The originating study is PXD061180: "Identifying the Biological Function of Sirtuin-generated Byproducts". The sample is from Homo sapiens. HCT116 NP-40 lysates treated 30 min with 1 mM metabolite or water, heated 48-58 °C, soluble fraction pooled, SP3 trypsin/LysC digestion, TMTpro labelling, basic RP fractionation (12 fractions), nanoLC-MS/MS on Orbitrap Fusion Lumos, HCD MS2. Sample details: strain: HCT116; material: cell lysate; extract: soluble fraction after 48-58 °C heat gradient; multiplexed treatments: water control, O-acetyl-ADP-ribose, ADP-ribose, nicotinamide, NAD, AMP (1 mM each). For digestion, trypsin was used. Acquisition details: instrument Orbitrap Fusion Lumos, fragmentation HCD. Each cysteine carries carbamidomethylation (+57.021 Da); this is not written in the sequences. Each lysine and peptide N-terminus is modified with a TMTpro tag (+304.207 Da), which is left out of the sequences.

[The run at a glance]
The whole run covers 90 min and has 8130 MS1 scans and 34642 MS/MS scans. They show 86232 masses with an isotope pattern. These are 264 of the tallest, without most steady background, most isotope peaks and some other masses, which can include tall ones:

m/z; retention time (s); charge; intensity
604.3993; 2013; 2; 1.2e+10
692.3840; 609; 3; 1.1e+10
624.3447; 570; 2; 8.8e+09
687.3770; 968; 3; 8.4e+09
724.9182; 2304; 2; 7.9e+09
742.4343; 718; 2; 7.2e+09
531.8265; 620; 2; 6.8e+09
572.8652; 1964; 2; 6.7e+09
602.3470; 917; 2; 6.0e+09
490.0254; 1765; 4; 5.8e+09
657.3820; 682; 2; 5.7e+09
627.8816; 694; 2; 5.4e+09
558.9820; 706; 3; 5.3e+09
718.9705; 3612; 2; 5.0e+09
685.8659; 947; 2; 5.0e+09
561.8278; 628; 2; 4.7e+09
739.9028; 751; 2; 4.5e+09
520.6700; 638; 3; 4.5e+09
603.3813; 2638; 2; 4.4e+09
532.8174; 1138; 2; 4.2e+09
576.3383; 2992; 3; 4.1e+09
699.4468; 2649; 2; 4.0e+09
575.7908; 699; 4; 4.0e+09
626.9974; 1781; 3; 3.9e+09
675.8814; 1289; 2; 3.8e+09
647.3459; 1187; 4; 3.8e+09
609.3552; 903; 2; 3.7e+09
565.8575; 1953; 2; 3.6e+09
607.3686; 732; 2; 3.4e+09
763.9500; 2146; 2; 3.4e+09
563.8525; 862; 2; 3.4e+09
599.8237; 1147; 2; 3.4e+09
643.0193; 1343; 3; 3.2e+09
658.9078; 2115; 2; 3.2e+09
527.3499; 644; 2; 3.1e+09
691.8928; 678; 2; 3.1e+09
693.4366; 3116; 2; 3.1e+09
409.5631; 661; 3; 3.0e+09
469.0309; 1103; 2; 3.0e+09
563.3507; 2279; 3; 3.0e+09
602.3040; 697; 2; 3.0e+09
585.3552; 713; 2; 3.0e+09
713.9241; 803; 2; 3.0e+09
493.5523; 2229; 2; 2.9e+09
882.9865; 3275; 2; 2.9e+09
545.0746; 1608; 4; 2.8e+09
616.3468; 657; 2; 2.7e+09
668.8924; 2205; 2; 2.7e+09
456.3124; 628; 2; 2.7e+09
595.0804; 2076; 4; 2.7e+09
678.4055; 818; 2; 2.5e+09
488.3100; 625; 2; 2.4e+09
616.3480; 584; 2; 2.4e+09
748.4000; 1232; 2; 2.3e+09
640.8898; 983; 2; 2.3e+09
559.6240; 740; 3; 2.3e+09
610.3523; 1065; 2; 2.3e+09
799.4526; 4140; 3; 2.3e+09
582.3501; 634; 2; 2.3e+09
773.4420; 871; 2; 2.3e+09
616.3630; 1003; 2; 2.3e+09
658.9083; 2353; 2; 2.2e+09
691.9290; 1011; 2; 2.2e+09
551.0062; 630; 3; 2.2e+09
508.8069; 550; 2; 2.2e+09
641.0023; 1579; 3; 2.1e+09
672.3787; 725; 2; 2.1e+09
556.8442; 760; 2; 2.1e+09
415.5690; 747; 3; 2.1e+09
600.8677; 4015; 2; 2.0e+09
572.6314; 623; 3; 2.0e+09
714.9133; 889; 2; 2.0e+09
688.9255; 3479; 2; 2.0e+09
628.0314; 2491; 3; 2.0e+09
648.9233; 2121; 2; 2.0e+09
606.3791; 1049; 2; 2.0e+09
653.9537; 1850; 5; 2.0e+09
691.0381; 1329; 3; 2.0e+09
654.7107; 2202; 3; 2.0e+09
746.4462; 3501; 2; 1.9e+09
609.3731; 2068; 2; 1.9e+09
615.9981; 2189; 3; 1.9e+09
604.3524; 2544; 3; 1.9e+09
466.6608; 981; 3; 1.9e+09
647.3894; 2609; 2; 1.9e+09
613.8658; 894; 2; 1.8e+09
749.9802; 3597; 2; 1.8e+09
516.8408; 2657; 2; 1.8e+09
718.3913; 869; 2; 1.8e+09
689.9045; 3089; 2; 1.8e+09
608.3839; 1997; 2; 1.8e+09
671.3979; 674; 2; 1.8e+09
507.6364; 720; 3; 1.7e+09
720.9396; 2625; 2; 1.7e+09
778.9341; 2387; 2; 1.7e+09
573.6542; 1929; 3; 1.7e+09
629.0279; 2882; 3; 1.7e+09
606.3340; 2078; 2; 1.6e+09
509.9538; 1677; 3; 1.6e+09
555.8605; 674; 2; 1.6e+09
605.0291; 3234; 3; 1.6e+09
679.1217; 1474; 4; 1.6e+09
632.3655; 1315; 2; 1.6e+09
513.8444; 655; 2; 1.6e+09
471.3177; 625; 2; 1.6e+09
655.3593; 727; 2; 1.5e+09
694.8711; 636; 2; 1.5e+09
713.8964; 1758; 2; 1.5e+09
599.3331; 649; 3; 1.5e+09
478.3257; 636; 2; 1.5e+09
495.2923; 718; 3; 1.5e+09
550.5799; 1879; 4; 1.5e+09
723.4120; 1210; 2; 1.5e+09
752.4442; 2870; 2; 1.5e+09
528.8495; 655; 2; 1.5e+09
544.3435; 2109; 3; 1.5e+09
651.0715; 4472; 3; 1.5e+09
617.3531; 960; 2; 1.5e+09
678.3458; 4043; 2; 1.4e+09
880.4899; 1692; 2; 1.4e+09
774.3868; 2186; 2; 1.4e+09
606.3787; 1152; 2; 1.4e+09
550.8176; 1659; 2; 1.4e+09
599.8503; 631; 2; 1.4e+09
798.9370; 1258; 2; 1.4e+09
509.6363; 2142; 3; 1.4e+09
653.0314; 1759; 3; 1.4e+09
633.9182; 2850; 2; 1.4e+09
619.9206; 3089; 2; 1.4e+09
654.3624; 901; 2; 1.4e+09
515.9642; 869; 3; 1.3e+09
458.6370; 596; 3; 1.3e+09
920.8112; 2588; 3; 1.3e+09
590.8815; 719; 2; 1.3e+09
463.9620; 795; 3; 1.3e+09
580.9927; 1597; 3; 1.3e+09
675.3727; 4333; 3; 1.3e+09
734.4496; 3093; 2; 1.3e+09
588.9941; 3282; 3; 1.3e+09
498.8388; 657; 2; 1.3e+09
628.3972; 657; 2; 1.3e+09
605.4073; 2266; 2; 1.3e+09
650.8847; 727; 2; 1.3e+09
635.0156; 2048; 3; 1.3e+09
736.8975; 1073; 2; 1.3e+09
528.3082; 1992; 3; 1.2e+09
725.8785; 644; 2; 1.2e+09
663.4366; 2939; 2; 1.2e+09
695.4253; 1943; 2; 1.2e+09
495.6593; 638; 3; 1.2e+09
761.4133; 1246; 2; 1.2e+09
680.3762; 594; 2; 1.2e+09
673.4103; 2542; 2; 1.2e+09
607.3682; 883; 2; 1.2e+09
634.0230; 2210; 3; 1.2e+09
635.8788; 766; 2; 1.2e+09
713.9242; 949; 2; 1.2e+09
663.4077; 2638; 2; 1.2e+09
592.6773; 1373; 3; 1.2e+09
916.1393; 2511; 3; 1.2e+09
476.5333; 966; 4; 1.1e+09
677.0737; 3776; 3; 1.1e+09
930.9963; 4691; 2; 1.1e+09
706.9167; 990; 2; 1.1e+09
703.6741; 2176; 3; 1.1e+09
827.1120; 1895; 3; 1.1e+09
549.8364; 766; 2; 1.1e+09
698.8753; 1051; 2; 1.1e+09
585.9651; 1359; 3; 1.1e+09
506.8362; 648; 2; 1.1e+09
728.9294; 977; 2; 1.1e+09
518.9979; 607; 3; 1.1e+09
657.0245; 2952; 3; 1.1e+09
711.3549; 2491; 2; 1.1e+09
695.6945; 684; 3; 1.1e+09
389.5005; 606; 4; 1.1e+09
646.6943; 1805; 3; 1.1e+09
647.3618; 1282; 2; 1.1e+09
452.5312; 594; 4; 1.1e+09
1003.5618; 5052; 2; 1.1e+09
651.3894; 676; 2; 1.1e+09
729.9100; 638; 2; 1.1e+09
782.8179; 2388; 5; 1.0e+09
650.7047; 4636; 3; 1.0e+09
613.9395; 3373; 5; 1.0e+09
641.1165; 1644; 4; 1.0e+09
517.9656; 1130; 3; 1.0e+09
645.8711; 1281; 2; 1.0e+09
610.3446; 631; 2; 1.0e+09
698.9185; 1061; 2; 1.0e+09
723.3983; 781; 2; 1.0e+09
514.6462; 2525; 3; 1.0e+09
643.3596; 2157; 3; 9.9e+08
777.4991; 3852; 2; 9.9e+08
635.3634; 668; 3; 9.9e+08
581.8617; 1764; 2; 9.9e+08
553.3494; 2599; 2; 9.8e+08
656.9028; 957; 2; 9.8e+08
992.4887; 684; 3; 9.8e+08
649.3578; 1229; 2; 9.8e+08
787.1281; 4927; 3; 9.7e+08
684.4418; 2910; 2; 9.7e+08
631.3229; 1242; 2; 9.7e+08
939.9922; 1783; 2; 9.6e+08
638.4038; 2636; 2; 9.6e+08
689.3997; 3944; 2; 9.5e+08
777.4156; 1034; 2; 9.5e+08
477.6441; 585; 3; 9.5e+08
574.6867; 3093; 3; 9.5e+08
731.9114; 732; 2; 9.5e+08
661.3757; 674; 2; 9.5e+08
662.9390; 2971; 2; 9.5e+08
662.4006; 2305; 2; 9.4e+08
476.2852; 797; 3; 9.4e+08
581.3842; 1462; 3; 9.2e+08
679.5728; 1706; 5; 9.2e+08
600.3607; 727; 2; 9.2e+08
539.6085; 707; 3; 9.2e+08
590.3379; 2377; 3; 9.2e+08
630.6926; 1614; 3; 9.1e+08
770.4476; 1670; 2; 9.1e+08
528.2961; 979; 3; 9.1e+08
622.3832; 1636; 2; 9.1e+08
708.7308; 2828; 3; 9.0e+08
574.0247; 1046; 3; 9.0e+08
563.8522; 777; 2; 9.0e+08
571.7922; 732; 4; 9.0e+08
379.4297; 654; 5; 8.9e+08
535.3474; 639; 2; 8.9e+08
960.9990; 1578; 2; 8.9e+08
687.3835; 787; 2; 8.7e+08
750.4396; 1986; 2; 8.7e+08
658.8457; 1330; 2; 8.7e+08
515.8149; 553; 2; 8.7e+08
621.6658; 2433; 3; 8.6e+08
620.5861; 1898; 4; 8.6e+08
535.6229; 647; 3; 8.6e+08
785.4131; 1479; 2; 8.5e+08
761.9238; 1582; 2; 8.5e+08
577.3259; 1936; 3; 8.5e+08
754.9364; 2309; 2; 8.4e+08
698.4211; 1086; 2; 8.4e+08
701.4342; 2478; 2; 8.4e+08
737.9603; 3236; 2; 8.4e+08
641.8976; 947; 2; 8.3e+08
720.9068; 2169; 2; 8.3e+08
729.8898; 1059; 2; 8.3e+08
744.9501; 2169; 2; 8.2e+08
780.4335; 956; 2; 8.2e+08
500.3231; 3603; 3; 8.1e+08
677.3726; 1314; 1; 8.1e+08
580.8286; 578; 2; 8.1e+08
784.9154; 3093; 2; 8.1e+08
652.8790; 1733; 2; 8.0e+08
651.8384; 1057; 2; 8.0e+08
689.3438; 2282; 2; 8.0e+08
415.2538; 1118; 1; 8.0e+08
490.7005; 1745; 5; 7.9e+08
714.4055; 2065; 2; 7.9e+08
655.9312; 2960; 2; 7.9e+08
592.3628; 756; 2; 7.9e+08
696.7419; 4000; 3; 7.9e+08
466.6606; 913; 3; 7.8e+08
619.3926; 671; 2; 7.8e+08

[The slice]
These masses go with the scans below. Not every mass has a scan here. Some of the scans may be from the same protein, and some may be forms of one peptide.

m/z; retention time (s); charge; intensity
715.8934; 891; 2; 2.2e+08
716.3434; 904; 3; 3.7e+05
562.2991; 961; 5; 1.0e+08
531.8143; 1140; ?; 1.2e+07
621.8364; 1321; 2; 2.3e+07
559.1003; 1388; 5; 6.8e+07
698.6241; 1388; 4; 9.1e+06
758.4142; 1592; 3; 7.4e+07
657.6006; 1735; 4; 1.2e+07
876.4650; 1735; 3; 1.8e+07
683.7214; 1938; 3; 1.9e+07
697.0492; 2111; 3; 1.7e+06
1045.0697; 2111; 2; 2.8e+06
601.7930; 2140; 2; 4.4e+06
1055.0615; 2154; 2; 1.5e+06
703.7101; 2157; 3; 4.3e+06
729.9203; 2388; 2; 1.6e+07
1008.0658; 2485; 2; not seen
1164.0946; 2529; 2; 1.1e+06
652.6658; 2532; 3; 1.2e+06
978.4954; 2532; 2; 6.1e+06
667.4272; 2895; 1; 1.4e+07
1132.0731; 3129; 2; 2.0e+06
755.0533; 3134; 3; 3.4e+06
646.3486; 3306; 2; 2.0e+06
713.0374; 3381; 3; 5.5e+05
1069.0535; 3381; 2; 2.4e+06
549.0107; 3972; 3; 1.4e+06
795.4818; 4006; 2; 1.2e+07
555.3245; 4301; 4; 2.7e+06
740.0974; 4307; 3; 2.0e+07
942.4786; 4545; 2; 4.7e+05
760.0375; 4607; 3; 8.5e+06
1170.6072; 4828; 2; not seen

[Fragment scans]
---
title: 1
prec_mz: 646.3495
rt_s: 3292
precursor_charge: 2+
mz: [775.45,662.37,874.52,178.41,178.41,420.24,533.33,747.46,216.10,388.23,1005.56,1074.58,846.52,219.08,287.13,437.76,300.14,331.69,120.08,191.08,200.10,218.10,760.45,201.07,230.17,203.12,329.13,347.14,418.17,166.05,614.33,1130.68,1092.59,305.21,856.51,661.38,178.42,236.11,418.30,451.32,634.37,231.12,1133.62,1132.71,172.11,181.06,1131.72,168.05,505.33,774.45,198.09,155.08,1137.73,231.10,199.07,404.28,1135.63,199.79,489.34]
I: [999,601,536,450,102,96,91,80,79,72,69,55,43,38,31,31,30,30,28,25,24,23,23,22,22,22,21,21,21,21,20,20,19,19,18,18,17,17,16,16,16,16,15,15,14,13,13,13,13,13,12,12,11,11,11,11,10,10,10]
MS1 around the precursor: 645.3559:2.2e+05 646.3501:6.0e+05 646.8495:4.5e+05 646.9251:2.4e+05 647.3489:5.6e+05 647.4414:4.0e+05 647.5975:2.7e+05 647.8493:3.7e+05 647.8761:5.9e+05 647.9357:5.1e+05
ID: unidentified

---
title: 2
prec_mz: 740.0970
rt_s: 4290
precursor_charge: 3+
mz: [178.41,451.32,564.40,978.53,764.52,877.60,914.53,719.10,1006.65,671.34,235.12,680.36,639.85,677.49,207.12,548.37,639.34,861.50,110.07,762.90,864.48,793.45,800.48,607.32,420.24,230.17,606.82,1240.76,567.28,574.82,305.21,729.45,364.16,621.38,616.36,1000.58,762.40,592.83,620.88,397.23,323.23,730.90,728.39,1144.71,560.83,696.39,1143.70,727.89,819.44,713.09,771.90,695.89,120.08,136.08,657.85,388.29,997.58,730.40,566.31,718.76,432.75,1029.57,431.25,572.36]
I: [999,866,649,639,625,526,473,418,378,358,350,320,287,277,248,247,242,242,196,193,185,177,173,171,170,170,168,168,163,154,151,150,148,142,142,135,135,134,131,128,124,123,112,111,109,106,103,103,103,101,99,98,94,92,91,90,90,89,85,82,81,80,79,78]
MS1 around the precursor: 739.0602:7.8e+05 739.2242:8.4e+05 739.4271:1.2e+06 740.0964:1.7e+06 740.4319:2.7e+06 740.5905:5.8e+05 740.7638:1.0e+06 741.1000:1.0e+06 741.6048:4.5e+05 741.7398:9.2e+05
ID: DM(+15.99)LLANPHELSLLK (prob. 0.99)
Matched peaks:
110.07  imm(H)
207.12  internal PH-CO
235.12  internal PH
305.21  whole tag
364.16  internal PHE
420.24  b1
451.32  y1
564.40  y2
567.28  b2
572.36  y7 2+
606.82  b8 2+
607.32  b8 2+ iso1
616.36  b3-CH4SO
620.88  y8 2+
621.38  y8 2+ iso1
671.34  b9 2+
677.49  y3
680.36  b3
718.76  precursor-CH4SO 3+
727.89  b10 2+
728.39  b10 2+ iso1
729.45  b4-CH4SO
762.40  b11-H2O 2+
762.90  b11-H2O 2+ iso1
764.52  y4
793.45  b4
800.48  b5-CH4SO
864.48  b5
877.60  y5
914.53  b6-CH4SO
978.53  b6
1006.65  y6
1143.70  y7
1144.71  y7 iso1
1240.76  y8

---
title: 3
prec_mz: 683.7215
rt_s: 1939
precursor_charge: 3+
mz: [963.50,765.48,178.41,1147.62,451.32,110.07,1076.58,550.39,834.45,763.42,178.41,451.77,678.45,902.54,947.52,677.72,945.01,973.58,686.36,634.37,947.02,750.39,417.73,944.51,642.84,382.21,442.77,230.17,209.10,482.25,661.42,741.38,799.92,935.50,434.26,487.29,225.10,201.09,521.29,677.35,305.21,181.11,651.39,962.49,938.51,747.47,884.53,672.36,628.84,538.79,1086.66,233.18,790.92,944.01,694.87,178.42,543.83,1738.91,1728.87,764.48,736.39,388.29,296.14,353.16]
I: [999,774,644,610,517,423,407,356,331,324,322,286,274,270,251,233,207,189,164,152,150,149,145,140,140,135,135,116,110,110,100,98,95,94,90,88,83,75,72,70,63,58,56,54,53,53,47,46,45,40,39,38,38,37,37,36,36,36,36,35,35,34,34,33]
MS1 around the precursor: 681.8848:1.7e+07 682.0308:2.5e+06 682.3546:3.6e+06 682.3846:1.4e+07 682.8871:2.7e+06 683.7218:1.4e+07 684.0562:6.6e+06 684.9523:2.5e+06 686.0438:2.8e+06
ID: ESLEAEIAHSQVK (prob. 0.99)
Matched peaks:
110.07  imm(H)
181.11  internal AH-CO
201.09  internal EA
209.10  internal AH
225.10  internal HS
296.14  internal AHS
305.21  whole tag
353.16  internal HSQ
434.26  b1
442.77  y5-H2O 2+
451.32  y1
451.77  y5 2+
487.29  y6 2+
521.29  b2
543.83  y7 2+
550.39  y2
634.37  b3
642.84  b9 2+
661.42  y3-NH3
677.35  b10-H2O 2+
677.72  precursor-H2O 3+
678.45  y3
686.36  b10 2+
741.38  b11-H2O 2+
747.47  y4-H2O
750.39  b11 2+
763.42  b4
765.48  y4
790.92  b12-H2O 2+
799.92  b12 2+
834.45  b5
884.53  y5-H2O
902.54  y5
935.50  a6
963.50  b6
973.58  y6
1076.58  b7
1086.66  y7
1147.62  b8

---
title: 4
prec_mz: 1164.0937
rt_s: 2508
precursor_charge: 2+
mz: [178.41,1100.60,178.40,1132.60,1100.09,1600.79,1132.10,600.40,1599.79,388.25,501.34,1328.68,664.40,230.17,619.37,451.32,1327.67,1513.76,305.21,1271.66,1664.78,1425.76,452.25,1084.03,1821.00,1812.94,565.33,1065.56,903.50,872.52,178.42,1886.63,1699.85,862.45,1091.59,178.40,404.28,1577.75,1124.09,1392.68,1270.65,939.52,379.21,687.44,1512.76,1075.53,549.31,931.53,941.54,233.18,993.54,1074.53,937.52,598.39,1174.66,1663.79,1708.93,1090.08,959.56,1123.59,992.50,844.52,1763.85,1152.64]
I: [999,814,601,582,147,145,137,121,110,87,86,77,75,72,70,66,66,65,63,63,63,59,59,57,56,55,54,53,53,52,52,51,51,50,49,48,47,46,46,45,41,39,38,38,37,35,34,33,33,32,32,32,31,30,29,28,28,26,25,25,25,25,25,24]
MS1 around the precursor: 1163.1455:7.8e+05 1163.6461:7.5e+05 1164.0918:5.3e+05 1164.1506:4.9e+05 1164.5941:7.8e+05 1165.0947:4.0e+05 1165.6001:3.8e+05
ID: M(+15.99)LVSGQGPVM(+15.99)ENAQGLGFR (prob. 0.90)
Matched peaks:
305.21  whole tag
379.21  y3
452.25  b1
501.34  b2-CH4SO
549.31  y5
565.33  b2
600.40  b3-CH4SO
664.40  b3
687.44  b4-CH4SO
862.45  y8
872.52  b6-CH4SO
993.54  b7
1074.53  y10-CH4SO
1075.53  y10-CH4SO iso1
1132.10  precursor-CH4SO 2+
1270.65  y12-CH4SO
1271.66  y12-CH4SO iso1
1327.67  y13-CH4SO
1328.68  y13-CH4SO iso1
1512.76  y15-CH4SO
1513.76  y15-CH4SO iso1
1599.79  y16-CH4SO
1600.79  y16-CH4SO iso1
1663.79  y16

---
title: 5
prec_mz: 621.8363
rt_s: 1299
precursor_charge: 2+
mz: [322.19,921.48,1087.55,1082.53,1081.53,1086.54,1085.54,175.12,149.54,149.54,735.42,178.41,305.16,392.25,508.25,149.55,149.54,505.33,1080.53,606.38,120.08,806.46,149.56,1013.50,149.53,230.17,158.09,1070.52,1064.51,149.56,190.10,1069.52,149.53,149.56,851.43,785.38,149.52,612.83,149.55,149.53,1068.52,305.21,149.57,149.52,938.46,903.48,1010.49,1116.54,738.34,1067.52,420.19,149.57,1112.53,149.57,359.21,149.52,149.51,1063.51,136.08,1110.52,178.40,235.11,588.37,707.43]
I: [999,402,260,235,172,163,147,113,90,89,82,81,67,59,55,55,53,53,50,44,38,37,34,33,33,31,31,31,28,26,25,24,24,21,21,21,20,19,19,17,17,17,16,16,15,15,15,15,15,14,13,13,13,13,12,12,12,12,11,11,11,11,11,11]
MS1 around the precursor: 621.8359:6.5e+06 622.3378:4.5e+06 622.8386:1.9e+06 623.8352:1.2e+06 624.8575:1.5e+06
ID: SLTEADFR (prob. 0.99)
Matched peaks:
120.08  imm(F)
158.09  y1-NH3
175.12  y1
305.16  y2-NH3
305.21  whole tag
322.19  y2
392.25  b1
420.19  y3-NH3
505.33  b2
508.25  y4
588.37  b3-H2O
606.38  b3
612.83  precursor-H2O 2+
707.43  a4
735.42  b4
738.34  y6
806.46  b5
851.43  y7
903.48  b6-H2O
921.48  b6

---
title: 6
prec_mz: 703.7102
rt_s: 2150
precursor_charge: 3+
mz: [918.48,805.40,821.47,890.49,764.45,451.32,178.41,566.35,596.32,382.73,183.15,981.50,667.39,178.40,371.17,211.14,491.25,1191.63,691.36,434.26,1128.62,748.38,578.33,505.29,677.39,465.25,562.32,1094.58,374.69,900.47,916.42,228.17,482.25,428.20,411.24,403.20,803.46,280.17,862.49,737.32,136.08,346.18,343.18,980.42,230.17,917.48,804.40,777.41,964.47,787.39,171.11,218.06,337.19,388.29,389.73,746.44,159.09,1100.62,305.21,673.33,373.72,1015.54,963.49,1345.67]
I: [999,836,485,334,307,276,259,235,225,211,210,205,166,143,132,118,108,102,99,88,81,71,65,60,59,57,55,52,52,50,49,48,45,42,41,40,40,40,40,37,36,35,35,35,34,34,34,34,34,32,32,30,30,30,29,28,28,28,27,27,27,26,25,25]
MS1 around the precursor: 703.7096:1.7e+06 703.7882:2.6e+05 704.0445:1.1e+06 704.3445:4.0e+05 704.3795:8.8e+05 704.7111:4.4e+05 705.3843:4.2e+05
ID: EAGEGGLPLCGPTDK (prob. 0.99)
Matched peaks:
171.11  internal GL
183.15  internal LP-CO
211.14  internal LP
218.06  internal CG
305.21  whole tag
371.17  internal PLC
373.72  y4-H2O 2+
382.73  y4 2+
411.24  y5 2+
428.20  internal PLCG
434.26  b1
451.32  y1
482.25  y6-H2O 2+
491.25  y6 2+
505.29  b2
562.32  b3
566.35  y2
596.32  y8 2+
667.39  y3
691.36  b4
746.44  y4-H2O
748.38  b5
764.45  y4
777.41  a6
787.39  b6-H2O
803.46  y5-H2O
805.40  b6
821.47  y5
890.49  a7
900.47  b7-H2O
918.48  b7
963.49  y6-H2O
964.47  y6-NH3
981.50  y6
1015.54  b8
1094.58  y7
1100.62  a9
1128.62  b9
1191.63  y8
1345.67  b11

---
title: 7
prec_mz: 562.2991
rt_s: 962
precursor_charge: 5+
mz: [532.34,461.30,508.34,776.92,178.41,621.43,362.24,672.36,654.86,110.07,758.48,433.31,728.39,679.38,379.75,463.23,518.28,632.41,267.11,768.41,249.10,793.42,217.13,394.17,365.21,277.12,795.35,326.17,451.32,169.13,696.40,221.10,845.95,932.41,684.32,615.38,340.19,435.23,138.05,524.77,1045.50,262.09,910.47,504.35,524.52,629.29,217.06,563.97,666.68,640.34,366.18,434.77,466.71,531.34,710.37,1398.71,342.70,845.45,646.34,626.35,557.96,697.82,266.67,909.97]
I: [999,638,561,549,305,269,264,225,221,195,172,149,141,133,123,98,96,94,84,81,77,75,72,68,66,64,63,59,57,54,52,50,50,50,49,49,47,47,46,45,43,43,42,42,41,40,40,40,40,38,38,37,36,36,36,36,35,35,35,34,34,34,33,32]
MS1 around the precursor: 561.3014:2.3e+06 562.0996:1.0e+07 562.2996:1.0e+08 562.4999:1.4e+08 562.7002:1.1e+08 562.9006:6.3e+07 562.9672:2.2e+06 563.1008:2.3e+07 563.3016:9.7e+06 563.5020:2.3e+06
ID: GVAM(+15.99)NPVEHPFGGGNHQHIGK (prob. 0.99)
Matched peaks:
110.07  imm(H)
249.10  internal EH-H2O
262.09  internal M(+15.99)N
267.11  internal EH
326.17  internal PVE
362.24  b1
366.18  internal VEH
379.75  y4 2+
433.31  a2
451.32  y1
461.30  b2
463.23  internal PVEH
504.35  a3
508.34  y2
518.28  y12 3+
532.34  b3
563.97  y13 3+
615.38  b4-CH4SO
621.43  y3
626.35  y9 2+
646.34  y10-NH3 2+
654.86  y10 2+
672.36  y16 3+
679.38  b4
710.37  y17 3+
728.39  y11 2+
758.48  y4
768.41  y12-NH3 2+
776.92  y12 2+
793.42  b5
845.45  y13 2+
845.95  y13 2+ iso1
909.97  y14 2+
910.47  y14 2+ iso1

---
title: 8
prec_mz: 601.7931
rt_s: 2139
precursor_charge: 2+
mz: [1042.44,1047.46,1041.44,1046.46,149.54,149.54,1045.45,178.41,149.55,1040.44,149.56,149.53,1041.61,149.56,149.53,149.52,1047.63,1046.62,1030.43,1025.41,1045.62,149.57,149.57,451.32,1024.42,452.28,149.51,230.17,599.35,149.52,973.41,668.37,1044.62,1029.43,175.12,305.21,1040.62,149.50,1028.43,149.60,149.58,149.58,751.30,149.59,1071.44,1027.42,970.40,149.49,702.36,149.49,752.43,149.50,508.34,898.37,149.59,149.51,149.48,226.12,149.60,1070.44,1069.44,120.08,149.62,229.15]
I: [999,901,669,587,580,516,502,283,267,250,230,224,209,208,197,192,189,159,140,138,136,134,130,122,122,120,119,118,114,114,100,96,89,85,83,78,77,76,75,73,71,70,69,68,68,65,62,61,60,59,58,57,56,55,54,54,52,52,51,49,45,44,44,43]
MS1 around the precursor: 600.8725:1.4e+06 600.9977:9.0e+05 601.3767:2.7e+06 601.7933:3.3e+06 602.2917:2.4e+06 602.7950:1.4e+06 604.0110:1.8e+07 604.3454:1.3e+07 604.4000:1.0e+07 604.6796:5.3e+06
ID: unassigned

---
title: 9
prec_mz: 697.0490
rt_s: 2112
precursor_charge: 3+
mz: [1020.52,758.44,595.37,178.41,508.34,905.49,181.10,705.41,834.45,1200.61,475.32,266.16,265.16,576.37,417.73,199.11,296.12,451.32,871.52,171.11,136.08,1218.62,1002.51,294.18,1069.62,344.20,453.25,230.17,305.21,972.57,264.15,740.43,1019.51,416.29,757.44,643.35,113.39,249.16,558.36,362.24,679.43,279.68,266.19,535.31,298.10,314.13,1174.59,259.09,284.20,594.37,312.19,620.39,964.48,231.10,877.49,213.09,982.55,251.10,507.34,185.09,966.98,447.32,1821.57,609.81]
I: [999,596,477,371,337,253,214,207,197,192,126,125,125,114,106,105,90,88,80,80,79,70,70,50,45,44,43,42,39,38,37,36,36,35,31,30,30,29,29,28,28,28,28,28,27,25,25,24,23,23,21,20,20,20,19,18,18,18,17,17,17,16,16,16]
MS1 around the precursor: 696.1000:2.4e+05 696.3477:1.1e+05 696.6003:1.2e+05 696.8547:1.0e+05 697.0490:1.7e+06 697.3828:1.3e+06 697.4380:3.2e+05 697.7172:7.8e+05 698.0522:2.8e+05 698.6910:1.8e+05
ID: GITEEADPTIYSGK (prob. 0.99)
Matched peaks:
136.08  imm(Y)
171.11  internal PT-CO
181.10  internal PT-H2O
185.09  internal DP-CO
199.11  internal PT
213.09  internal DP
231.10  internal TE
251.10  internal YS
259.09  internal EE
294.18  internal PTI-H2O
296.12  internal DPT-H2O
305.21  whole tag
312.19  internal PTI
314.13  internal DPT
362.24  b1
447.32  a2
451.32  y1
475.32  b2
508.34  y2
535.31  y7 2+
558.36  b3-H2O
576.37  b3
595.37  y3
705.41  b4
740.43  y4-H2O
758.44  y4
834.45  b5
871.52  y5
877.49  a6
905.49  b6
972.57  y6
1002.51  b7-H2O
1020.52  b7
1069.62  y7
1200.61  b9-H2O
1218.62  b9

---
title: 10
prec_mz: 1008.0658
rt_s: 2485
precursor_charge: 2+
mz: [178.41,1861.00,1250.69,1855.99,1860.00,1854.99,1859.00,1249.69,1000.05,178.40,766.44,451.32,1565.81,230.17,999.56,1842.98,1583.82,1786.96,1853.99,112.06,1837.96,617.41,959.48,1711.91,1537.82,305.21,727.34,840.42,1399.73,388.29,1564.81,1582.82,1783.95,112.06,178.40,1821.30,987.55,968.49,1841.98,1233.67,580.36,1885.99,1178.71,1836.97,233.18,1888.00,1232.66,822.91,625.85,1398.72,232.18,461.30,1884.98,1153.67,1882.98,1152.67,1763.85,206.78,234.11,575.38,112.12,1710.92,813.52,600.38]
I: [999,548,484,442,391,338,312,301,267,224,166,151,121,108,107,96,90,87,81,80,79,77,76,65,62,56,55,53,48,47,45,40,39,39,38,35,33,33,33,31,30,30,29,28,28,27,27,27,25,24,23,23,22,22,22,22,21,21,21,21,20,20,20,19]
ID: GVRPVSFSDWEK (prob. 0.99)
Matched peaks:
305.21  whole tag
451.32  y1
461.30  b2
580.36  y2
600.38  b3-NH3
617.41  b3
766.44  y3
813.52  b5
968.49  y5
1232.66  b9-NH3
1233.67  b9-NH3 iso1
1249.69  b9
1398.72  y9
1564.81  b11

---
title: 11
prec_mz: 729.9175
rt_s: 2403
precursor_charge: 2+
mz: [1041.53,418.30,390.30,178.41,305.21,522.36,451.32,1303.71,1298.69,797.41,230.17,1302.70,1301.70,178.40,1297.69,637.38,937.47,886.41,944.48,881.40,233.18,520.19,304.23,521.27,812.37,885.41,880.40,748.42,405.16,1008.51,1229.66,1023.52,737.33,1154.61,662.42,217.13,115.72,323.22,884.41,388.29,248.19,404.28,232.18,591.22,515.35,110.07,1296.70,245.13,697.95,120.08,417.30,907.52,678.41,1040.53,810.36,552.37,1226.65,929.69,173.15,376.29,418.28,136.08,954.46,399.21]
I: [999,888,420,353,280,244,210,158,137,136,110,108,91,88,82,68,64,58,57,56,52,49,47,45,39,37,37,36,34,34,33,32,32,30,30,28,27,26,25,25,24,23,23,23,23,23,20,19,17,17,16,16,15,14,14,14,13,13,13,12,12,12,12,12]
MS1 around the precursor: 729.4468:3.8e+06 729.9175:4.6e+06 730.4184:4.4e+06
ID: IPFCDAK (prob. 0.99)
Matched peaks:
120.08  imm(F)
217.13  internal PF-CO
245.13  internal PF
305.21  whole tag
390.30  a1
399.21  y4 2+
405.16  internal PFC
418.30  b1
451.32  y1
515.35  b2
520.19  internal PFCD
521.27  y6 2+
522.36  y2
591.22  internal PFCDA
637.38  y3
662.42  b3
797.41  y4
937.47  b5
944.48  y5
1008.51  b6
1023.52  y6-H2O
1041.53  y6

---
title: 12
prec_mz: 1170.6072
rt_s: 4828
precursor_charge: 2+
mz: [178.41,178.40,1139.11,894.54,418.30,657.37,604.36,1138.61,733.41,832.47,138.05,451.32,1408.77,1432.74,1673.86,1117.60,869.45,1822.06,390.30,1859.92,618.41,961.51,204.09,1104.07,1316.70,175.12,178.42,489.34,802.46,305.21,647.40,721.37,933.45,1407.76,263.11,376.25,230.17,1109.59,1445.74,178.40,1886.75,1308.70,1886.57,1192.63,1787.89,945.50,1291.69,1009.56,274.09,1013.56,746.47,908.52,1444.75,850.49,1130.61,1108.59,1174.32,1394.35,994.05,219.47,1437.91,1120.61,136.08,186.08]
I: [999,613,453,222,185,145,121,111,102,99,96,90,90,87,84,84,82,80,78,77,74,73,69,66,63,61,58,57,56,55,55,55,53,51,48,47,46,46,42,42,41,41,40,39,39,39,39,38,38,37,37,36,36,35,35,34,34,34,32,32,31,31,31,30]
ID: IADEVEFTVVPDM(+15.99)LSAQR (prob. 0.99)
Matched peaks:
175.12  y1
305.21  whole tag
390.30  a1
418.30  b1
489.34  b2
604.36  b3
657.37  y6-CH4SO
721.37  y6
733.41  b4
832.47  b5
869.45  y8-CH4SO
933.45  y8
961.51  b6
1108.59  b7
1109.59  b7 iso1
1138.61  precursor-CH4SO 2+
1308.70  b9
1407.76  b10
1444.75  y13-CH4SO
1445.74  y13-CH4SO iso1
1787.89  y16-CH4SO

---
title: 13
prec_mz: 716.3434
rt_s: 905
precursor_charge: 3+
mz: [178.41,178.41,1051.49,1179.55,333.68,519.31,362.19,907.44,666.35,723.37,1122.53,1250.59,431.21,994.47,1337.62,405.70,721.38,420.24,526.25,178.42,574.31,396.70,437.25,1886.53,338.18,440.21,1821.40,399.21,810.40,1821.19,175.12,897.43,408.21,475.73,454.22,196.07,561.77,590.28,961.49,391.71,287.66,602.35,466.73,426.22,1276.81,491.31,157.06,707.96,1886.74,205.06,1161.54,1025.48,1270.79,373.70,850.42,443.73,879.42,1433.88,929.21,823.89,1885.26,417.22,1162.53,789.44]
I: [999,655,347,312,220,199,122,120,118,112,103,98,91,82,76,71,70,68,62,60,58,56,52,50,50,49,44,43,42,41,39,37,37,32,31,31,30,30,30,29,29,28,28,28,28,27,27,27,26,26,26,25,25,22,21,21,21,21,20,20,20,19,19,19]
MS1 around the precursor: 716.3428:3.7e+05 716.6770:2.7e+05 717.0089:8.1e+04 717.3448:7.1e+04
ID: DVM(+15.99)GSSAGAGSGEFHVYR (prob. 0.99)
Matched peaks:
175.12  y1
205.06  internal M(+15.99)G
287.66  y4 2+
338.18  y2
420.24  b1
437.25  y3
454.22  y7 2+
491.31  a2
519.31  b2
526.25  y9 2+
561.77  y10 2+
574.31  y4
590.28  y11 2+
602.35  b3-CH4SO
666.35  b3
721.38  y5
723.37  b4
810.40  b5
850.42  y6
879.42  b6-H2O
897.43  b6
907.44  y7
961.49  b8-CH4SO
994.47  y8
1025.48  b8
1051.49  y9
1122.53  y10
1161.54  y11-H2O
1162.53  y11-NH3
1179.55  y11
1250.59  y12
1337.62  y13

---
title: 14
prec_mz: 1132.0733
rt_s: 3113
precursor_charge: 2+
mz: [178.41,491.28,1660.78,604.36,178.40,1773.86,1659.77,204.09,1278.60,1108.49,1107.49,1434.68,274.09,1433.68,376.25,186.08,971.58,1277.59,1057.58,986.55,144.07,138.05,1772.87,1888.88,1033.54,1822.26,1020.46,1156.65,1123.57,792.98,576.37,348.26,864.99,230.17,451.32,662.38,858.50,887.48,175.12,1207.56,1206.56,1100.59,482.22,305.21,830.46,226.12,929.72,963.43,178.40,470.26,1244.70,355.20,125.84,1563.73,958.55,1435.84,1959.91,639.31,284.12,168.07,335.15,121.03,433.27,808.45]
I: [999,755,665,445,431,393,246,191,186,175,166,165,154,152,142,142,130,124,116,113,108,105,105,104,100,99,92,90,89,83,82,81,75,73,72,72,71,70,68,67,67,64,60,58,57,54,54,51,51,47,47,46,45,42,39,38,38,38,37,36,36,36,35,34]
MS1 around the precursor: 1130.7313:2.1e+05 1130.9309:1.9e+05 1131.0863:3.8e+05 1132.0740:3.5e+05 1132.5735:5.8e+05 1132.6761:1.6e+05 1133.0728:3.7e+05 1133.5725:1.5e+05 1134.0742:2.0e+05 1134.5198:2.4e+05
ID: ADLPEGVAVSGPSPAEFCR (prob. 0.99)
Matched peaks:
175.12  y1
284.12  internal PEG
305.21  whole tag
335.15  y2
348.26  a1
376.25  b1
482.22  y3
491.28  b2
576.37  a3
604.36  b3
830.46  b5
887.48  b6
958.55  a7
963.43  y8
986.55  b7
1020.46  y9
1057.58  b8
1107.49  y10
1108.49  y10 iso1
1156.65  b9
1206.56  y11
1207.56  y11 iso1
1277.59  y12
1278.60  y12 iso1
1433.68  y14
1434.68  y14 iso1
1659.77  y16
1772.87  y17

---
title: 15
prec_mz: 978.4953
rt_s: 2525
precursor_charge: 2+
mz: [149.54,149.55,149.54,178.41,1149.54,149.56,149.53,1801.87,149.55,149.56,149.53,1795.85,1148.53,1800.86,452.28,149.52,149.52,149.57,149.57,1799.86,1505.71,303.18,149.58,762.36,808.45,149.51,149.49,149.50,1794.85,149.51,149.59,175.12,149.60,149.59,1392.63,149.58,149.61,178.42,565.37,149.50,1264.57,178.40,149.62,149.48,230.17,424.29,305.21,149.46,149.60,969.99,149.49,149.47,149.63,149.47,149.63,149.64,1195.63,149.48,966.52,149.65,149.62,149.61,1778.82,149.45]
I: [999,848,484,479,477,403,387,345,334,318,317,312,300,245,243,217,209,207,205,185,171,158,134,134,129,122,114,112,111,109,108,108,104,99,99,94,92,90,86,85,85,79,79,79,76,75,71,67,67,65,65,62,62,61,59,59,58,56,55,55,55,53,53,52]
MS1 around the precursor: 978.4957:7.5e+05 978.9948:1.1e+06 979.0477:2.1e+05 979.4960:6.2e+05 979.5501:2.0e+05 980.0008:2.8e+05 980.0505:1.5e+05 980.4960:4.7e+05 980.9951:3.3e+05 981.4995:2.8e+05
ID: FLQDGTVEGCLEQR (prob. 0.90)
Matched peaks:
175.12  y1
303.18  y2
305.21  whole tag
424.29  a1
452.28  b1
565.37  b2
762.36  y6
808.45  b4
966.52  b6
1148.53  y10

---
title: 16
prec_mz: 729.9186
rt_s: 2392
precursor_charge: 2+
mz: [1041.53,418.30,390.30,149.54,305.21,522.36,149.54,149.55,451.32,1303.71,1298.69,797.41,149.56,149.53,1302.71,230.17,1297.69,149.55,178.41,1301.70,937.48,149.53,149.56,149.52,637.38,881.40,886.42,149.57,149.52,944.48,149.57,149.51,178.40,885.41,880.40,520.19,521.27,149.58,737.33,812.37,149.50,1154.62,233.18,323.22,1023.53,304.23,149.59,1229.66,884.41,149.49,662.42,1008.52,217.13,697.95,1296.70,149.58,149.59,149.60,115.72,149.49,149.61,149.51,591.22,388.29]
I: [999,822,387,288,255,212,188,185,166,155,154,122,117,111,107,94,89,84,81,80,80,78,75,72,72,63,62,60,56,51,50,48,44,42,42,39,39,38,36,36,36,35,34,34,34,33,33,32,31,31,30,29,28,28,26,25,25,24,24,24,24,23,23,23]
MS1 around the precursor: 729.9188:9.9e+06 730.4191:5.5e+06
Same precursor as scan 11 and at about the same time. Shared peaks include scan 11's b6, y1, y2, y3, y4, y5, y6 and y6 2+.
ID: IPFCDAK (prob. 0.99)
Matched peaks:
305.21  whole tag
390.30  a1
418.30  b1
451.32  y1
520.19  internal PFCD
521.27  y6 2+
522.36  y2
591.22  internal PFCDA
637.38  y3
662.42  b3
797.41  y4
937.48  b5
944.48  y5
1008.52  b6
1023.53  y6-H2O
1041.53  y6

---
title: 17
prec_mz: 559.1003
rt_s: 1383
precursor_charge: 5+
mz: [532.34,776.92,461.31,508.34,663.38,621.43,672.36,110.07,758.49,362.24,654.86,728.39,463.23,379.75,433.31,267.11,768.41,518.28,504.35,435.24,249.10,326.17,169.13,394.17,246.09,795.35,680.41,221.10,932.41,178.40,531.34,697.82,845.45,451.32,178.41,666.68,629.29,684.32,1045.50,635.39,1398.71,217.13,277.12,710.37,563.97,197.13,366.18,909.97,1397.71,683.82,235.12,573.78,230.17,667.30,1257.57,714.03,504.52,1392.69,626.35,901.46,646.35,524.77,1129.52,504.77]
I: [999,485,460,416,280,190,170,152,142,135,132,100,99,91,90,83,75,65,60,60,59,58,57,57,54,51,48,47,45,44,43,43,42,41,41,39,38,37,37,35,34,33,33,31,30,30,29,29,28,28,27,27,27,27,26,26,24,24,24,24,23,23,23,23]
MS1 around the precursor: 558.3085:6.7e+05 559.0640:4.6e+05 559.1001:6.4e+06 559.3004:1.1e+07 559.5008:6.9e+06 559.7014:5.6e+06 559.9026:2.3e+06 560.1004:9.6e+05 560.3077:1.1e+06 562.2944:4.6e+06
Relative to scan 7, this peptide measures about 15.99 Da lighter. Recurring here: scan 7's y11 2+, y12 2+, y12 3+, y13 2+, y13 3+, y14 2+, y16 3+ and y17 3+. Moved by the same mass: that scan's b4 to 663.38.
ID: GVAMNPVEHPFGGGNHQHIGK (prob. 0.99)
Matched peaks:
110.07  imm(H)
169.13  internal PV-CO
197.13  internal PV
235.12  internal HP
246.09  internal MN
249.10  internal EH-H2O
267.11  internal EH
326.17  internal PVE
362.24  b1
366.18  internal VEH
379.75  y4 2+
433.31  a2
451.32  y1
461.31  b2
463.23  internal PVEH
504.35  a3
508.34  y2
518.28  y12 3+
532.34  b3
563.97  y13 3+
621.43  y3
626.35  y9 2+
635.39  a4
646.35  y10-NH3 2+
654.86  y10 2+
663.38  b4
672.36  y16 3+
710.37  y17 3+
728.39  y11 2+
758.49  y4
768.41  y12-NH3 2+
776.92  y12 2+
845.45  y13 2+
901.46  y14-NH3 2+
909.97  y14 2+

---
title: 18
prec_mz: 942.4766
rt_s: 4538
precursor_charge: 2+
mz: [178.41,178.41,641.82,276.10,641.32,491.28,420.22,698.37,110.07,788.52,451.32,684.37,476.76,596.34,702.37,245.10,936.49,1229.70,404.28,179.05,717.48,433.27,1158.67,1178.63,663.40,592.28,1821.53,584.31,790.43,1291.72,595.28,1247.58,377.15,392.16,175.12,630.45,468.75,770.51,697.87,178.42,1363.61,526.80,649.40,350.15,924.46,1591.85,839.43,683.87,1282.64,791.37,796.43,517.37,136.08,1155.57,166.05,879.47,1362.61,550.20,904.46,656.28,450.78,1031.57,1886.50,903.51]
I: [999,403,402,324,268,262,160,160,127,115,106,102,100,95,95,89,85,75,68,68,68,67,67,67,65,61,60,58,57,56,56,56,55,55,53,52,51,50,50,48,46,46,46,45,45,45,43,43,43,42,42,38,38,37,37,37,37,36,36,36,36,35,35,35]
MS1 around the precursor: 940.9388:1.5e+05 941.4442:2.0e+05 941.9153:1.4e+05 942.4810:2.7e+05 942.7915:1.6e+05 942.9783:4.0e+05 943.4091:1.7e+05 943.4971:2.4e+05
ID: ADPNHLVDDLLTPC (prob. 0.99)
Matched peaks:
110.07  imm(H)
179.05  y1
276.10  y2
377.15  y3
491.28  b2
641.32  b9 2+
641.82  b9 2+ iso1
684.37  b4-H2O
697.87  b10 2+
702.37  b4
839.43  b5

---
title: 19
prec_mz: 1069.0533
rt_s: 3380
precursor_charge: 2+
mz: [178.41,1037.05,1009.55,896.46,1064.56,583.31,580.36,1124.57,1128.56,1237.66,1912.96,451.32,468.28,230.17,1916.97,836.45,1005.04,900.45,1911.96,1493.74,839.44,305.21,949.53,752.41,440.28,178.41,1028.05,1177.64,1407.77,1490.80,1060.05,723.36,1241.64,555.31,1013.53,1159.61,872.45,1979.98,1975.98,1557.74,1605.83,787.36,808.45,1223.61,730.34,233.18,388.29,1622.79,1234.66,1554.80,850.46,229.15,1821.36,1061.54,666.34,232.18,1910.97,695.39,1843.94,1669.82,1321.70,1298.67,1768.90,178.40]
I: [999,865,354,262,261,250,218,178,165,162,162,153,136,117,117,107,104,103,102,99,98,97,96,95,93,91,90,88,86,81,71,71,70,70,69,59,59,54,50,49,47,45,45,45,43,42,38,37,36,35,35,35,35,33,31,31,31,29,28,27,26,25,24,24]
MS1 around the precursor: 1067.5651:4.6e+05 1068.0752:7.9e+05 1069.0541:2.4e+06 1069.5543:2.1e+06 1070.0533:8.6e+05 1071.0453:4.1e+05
ID: YDM(+15.99)GILDLGSGDEK (prob. 0.99)
Matched peaks:
305.21  whole tag
440.28  a1
451.32  y1
468.28  b1
555.31  a2
580.36  y2
583.31  b2
666.34  b3-CH4SO
695.39  y3
723.36  b4-CH4SO
730.34  b3
752.41  y4
787.36  b4
836.45  b5-CH4SO
839.44  y5
872.45  a5
896.46  y6
900.45  b5
949.53  b6-CH4SO
1009.55  y7
1013.53  b6
1037.05  precursor-CH4SO 2+
1060.05  precursor-H2O 2+
1064.56  b7-CH4SO
1124.57  y8
1128.56  b7
1177.64  b8-CH4SO
1234.66  b9-CH4SO
1237.66  y9
1241.64  b8
1298.67  b9
1321.70  b10-CH4SO
1407.77  y11
1490.80  y12-CH4SO
1493.74  b12-CH4SO
1554.80  y12
1557.74  b12
1605.83  y13-CH4SO
1622.79  b13-CH4SO
1669.82  y13

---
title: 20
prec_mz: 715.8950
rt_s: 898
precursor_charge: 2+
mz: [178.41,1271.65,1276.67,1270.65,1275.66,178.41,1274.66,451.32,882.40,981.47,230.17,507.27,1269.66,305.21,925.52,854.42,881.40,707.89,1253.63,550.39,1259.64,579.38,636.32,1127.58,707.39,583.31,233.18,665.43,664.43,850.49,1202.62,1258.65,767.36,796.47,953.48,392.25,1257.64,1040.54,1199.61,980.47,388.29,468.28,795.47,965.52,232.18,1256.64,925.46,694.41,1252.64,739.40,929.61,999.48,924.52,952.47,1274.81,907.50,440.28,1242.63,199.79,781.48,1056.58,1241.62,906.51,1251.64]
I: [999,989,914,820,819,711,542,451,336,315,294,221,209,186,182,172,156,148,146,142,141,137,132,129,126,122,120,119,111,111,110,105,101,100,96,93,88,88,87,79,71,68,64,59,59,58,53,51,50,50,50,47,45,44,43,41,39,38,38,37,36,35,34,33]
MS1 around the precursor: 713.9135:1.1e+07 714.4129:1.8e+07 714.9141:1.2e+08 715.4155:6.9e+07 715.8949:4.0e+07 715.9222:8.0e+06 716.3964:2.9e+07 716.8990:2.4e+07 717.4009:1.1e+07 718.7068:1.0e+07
ID: SDEMNVK (prob. 0.90)
Matched peaks:
305.21  whole tag
392.25  b1
451.32  y1
507.27  b2
550.39  y2
636.32  b3
664.43  y3
767.36  b4
795.47  y4
881.40  b5
906.51  y5-H2O
924.52  y5
952.47  a6
980.47  b6

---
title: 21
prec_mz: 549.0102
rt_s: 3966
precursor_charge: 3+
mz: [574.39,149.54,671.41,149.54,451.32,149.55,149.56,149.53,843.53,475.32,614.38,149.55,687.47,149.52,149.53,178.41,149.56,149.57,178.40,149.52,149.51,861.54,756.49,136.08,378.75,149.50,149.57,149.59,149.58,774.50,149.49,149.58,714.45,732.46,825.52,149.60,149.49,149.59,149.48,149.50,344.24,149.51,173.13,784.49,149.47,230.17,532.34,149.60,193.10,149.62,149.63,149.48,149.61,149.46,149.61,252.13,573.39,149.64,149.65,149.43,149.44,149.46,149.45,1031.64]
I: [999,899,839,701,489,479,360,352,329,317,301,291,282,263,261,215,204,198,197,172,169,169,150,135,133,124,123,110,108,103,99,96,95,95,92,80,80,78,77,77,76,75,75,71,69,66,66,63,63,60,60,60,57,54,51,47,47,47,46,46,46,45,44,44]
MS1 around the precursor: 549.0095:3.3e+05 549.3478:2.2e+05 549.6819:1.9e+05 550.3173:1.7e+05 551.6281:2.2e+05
ID: GLVLSSIGYK (prob. 0.99)
Matched peaks:
136.08  imm(Y)
451.32  y1
475.32  b2
574.39  b3
614.38  y2
671.41  y3
687.47  b4
756.49  b5-H2O
774.50  b5
784.49  y4
843.53  b6-H2O
861.54  b6
1031.64  b8

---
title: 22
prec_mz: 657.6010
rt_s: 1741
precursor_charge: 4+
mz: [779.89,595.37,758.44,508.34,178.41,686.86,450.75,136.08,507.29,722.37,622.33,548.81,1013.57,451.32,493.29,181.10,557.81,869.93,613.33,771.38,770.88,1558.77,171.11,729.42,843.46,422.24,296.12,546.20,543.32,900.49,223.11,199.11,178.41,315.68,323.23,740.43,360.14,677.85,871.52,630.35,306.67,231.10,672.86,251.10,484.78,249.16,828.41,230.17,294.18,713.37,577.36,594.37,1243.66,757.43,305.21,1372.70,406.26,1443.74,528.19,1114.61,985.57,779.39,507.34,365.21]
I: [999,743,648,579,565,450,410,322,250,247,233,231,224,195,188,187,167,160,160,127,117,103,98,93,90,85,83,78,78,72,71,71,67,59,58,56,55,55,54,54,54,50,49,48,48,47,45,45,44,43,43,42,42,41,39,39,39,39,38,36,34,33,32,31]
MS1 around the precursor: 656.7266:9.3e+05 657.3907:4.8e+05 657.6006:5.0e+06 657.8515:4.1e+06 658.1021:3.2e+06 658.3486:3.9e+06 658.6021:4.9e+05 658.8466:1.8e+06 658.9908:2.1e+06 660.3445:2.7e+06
Against scan 9, the neutral mass is about 538.25 Da heavier. Recurring here: that scan's y1, y2, y3, y4 and y5. Shifted by that mass: that scan's b1 to 900.49 (b6 here), b2 to 1013.57 (b7 here), b3 to 1114.61 (b8 here), b4 to 1243.66 (b9 here), b5 to 1372.70 (b10 here).
ID: THSVNGITEEADPTIYSGK (prob. 0.99)
Matched peaks:
136.08  imm(Y)
171.11  internal GI
181.10  internal PT-H2O
199.11  internal PT
223.11  internal YS-CO
231.10  internal TE
251.10  internal YS
305.21  whole tag
306.67  b3-H2O 2+
315.68  b3 2+
360.14  internal TEE
365.21  b4 2+
406.26  b1
422.24  b5 2+
450.75  b6 2+
451.32  y1
507.29  b7 2+
508.34  y2
543.32  b2
548.81  b8-H2O 2+
557.81  b8 2+
577.36  y3-H2O
595.37  y3
613.33  b9-H2O 2+
622.33  b9 2+
630.35  b3
677.85  b10-H2O 2+
686.86  b10 2+
713.37  b11-H2O 2+
722.37  b11 2+
729.42  b4
740.43  y4-H2O
758.44  y4
770.88  b12-H2O 2+
771.38  b12-NH3 2+
779.89  b12 2+
828.41  b13 2+
843.46  b5
869.93  b14-H2O 2+
871.52  y5
900.49  b6
985.57  a7
1013.57  b7
1114.61  b8
1243.66  b9
1372.70  b10
1443.74  b11
1558.77  b12

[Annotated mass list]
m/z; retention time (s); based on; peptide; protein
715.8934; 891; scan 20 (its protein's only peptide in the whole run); SDEMNVK; MYL6 (rests on one peptide)
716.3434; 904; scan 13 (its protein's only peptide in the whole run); DVM(+15.99)GSSAGAGSGEFHVYR; PRKRIP1 (rests on one peptide)
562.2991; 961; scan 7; GVAM(+15.99)NPVEHPFGGGNHQHIGK; RPL8
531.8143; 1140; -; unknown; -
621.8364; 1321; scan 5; SLTEADFR; VPS4B
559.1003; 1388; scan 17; GVAMNPVEHPFGGGNHQHIGK; RPL8
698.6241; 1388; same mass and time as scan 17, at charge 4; GVAMNPVEHPFGGGNHQHIGK; RPL8
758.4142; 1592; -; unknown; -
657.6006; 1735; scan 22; THSVNGITEEADPTIYSGK; CSDE1
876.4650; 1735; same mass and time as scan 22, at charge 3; THSVNGITEEADPTIYSGK; CSDE1
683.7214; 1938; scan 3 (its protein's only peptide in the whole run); ESLEAEIAHSQVK; IFT74 (rests on one peptide)
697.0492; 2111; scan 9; GITEEADPTIYSGK; CSDE1
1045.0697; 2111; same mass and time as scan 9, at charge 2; GITEEADPTIYSGK; CSDE1
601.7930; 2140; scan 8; unknown; -
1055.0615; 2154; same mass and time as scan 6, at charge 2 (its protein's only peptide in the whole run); EAGEGGLPLCGPTDK; DOT1L (rests on one peptide)
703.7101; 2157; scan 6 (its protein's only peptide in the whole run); EAGEGGLPLCGPTDK; DOT1L (rests on one peptide)
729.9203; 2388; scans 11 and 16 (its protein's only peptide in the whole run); IPFCDAK; SCD5 (rests on one peptide)
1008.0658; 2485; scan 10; GVRPVSFSDWEK; FDXR
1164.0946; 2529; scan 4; M(+15.99)LVSGQGPVM(+15.99)ENAQGLGFR; HDHD5
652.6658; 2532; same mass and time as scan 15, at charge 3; FLQDGTVEGCLEQR; C2CD5
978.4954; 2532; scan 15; FLQDGTVEGCLEQR; C2CD5
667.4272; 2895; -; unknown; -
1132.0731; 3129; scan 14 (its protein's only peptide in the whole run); ADLPEGVAVSGPSPAEFCR; RHOT2 (rests on one peptide)
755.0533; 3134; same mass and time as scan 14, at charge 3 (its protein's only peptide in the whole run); ADLPEGVAVSGPSPAEFCR; RHOT2 (rests on one peptide)
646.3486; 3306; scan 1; unknown; -
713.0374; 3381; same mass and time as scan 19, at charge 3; YDM(+15.99)GILDLGSGDEK; SBNO1
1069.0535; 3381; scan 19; YDM(+15.99)GILDLGSGDEK; SBNO1
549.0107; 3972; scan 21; GLVLSSIGYK; FDXR
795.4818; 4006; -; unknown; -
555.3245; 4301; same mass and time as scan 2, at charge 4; DM(+15.99)LLANPHELSLLK; DDI2
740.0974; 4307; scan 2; DM(+15.99)LLANPHELSLLK; DDI2
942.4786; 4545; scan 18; ADPNHLVDDLLTPC; VPS4B
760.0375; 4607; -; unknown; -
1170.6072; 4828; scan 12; IADEVEFTVVPDM(+15.99)LSAQR; CSDE1

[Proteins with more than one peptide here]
- Scans 5 and 18: 2 peptides of Vacuolar protein sorting-associated protein 4B (VPS4B, O75351). These scans cover residues 320-327 and 371-384 of its 444 residues.
- Scans 9, 12 and 22: 3 peptides of Cold shock domain-containing protein E1 (CSDE1, O75534). These scans cover residues 387-404 and 582-600 of its 798 residues.
- Scans 10 and 21: 2 peptides of NADPH:adrenodoxin oxidoreductase, mitochondrial (FDXR, P22570). These scans cover residues 354-363 and 449-460 of its 491 residues.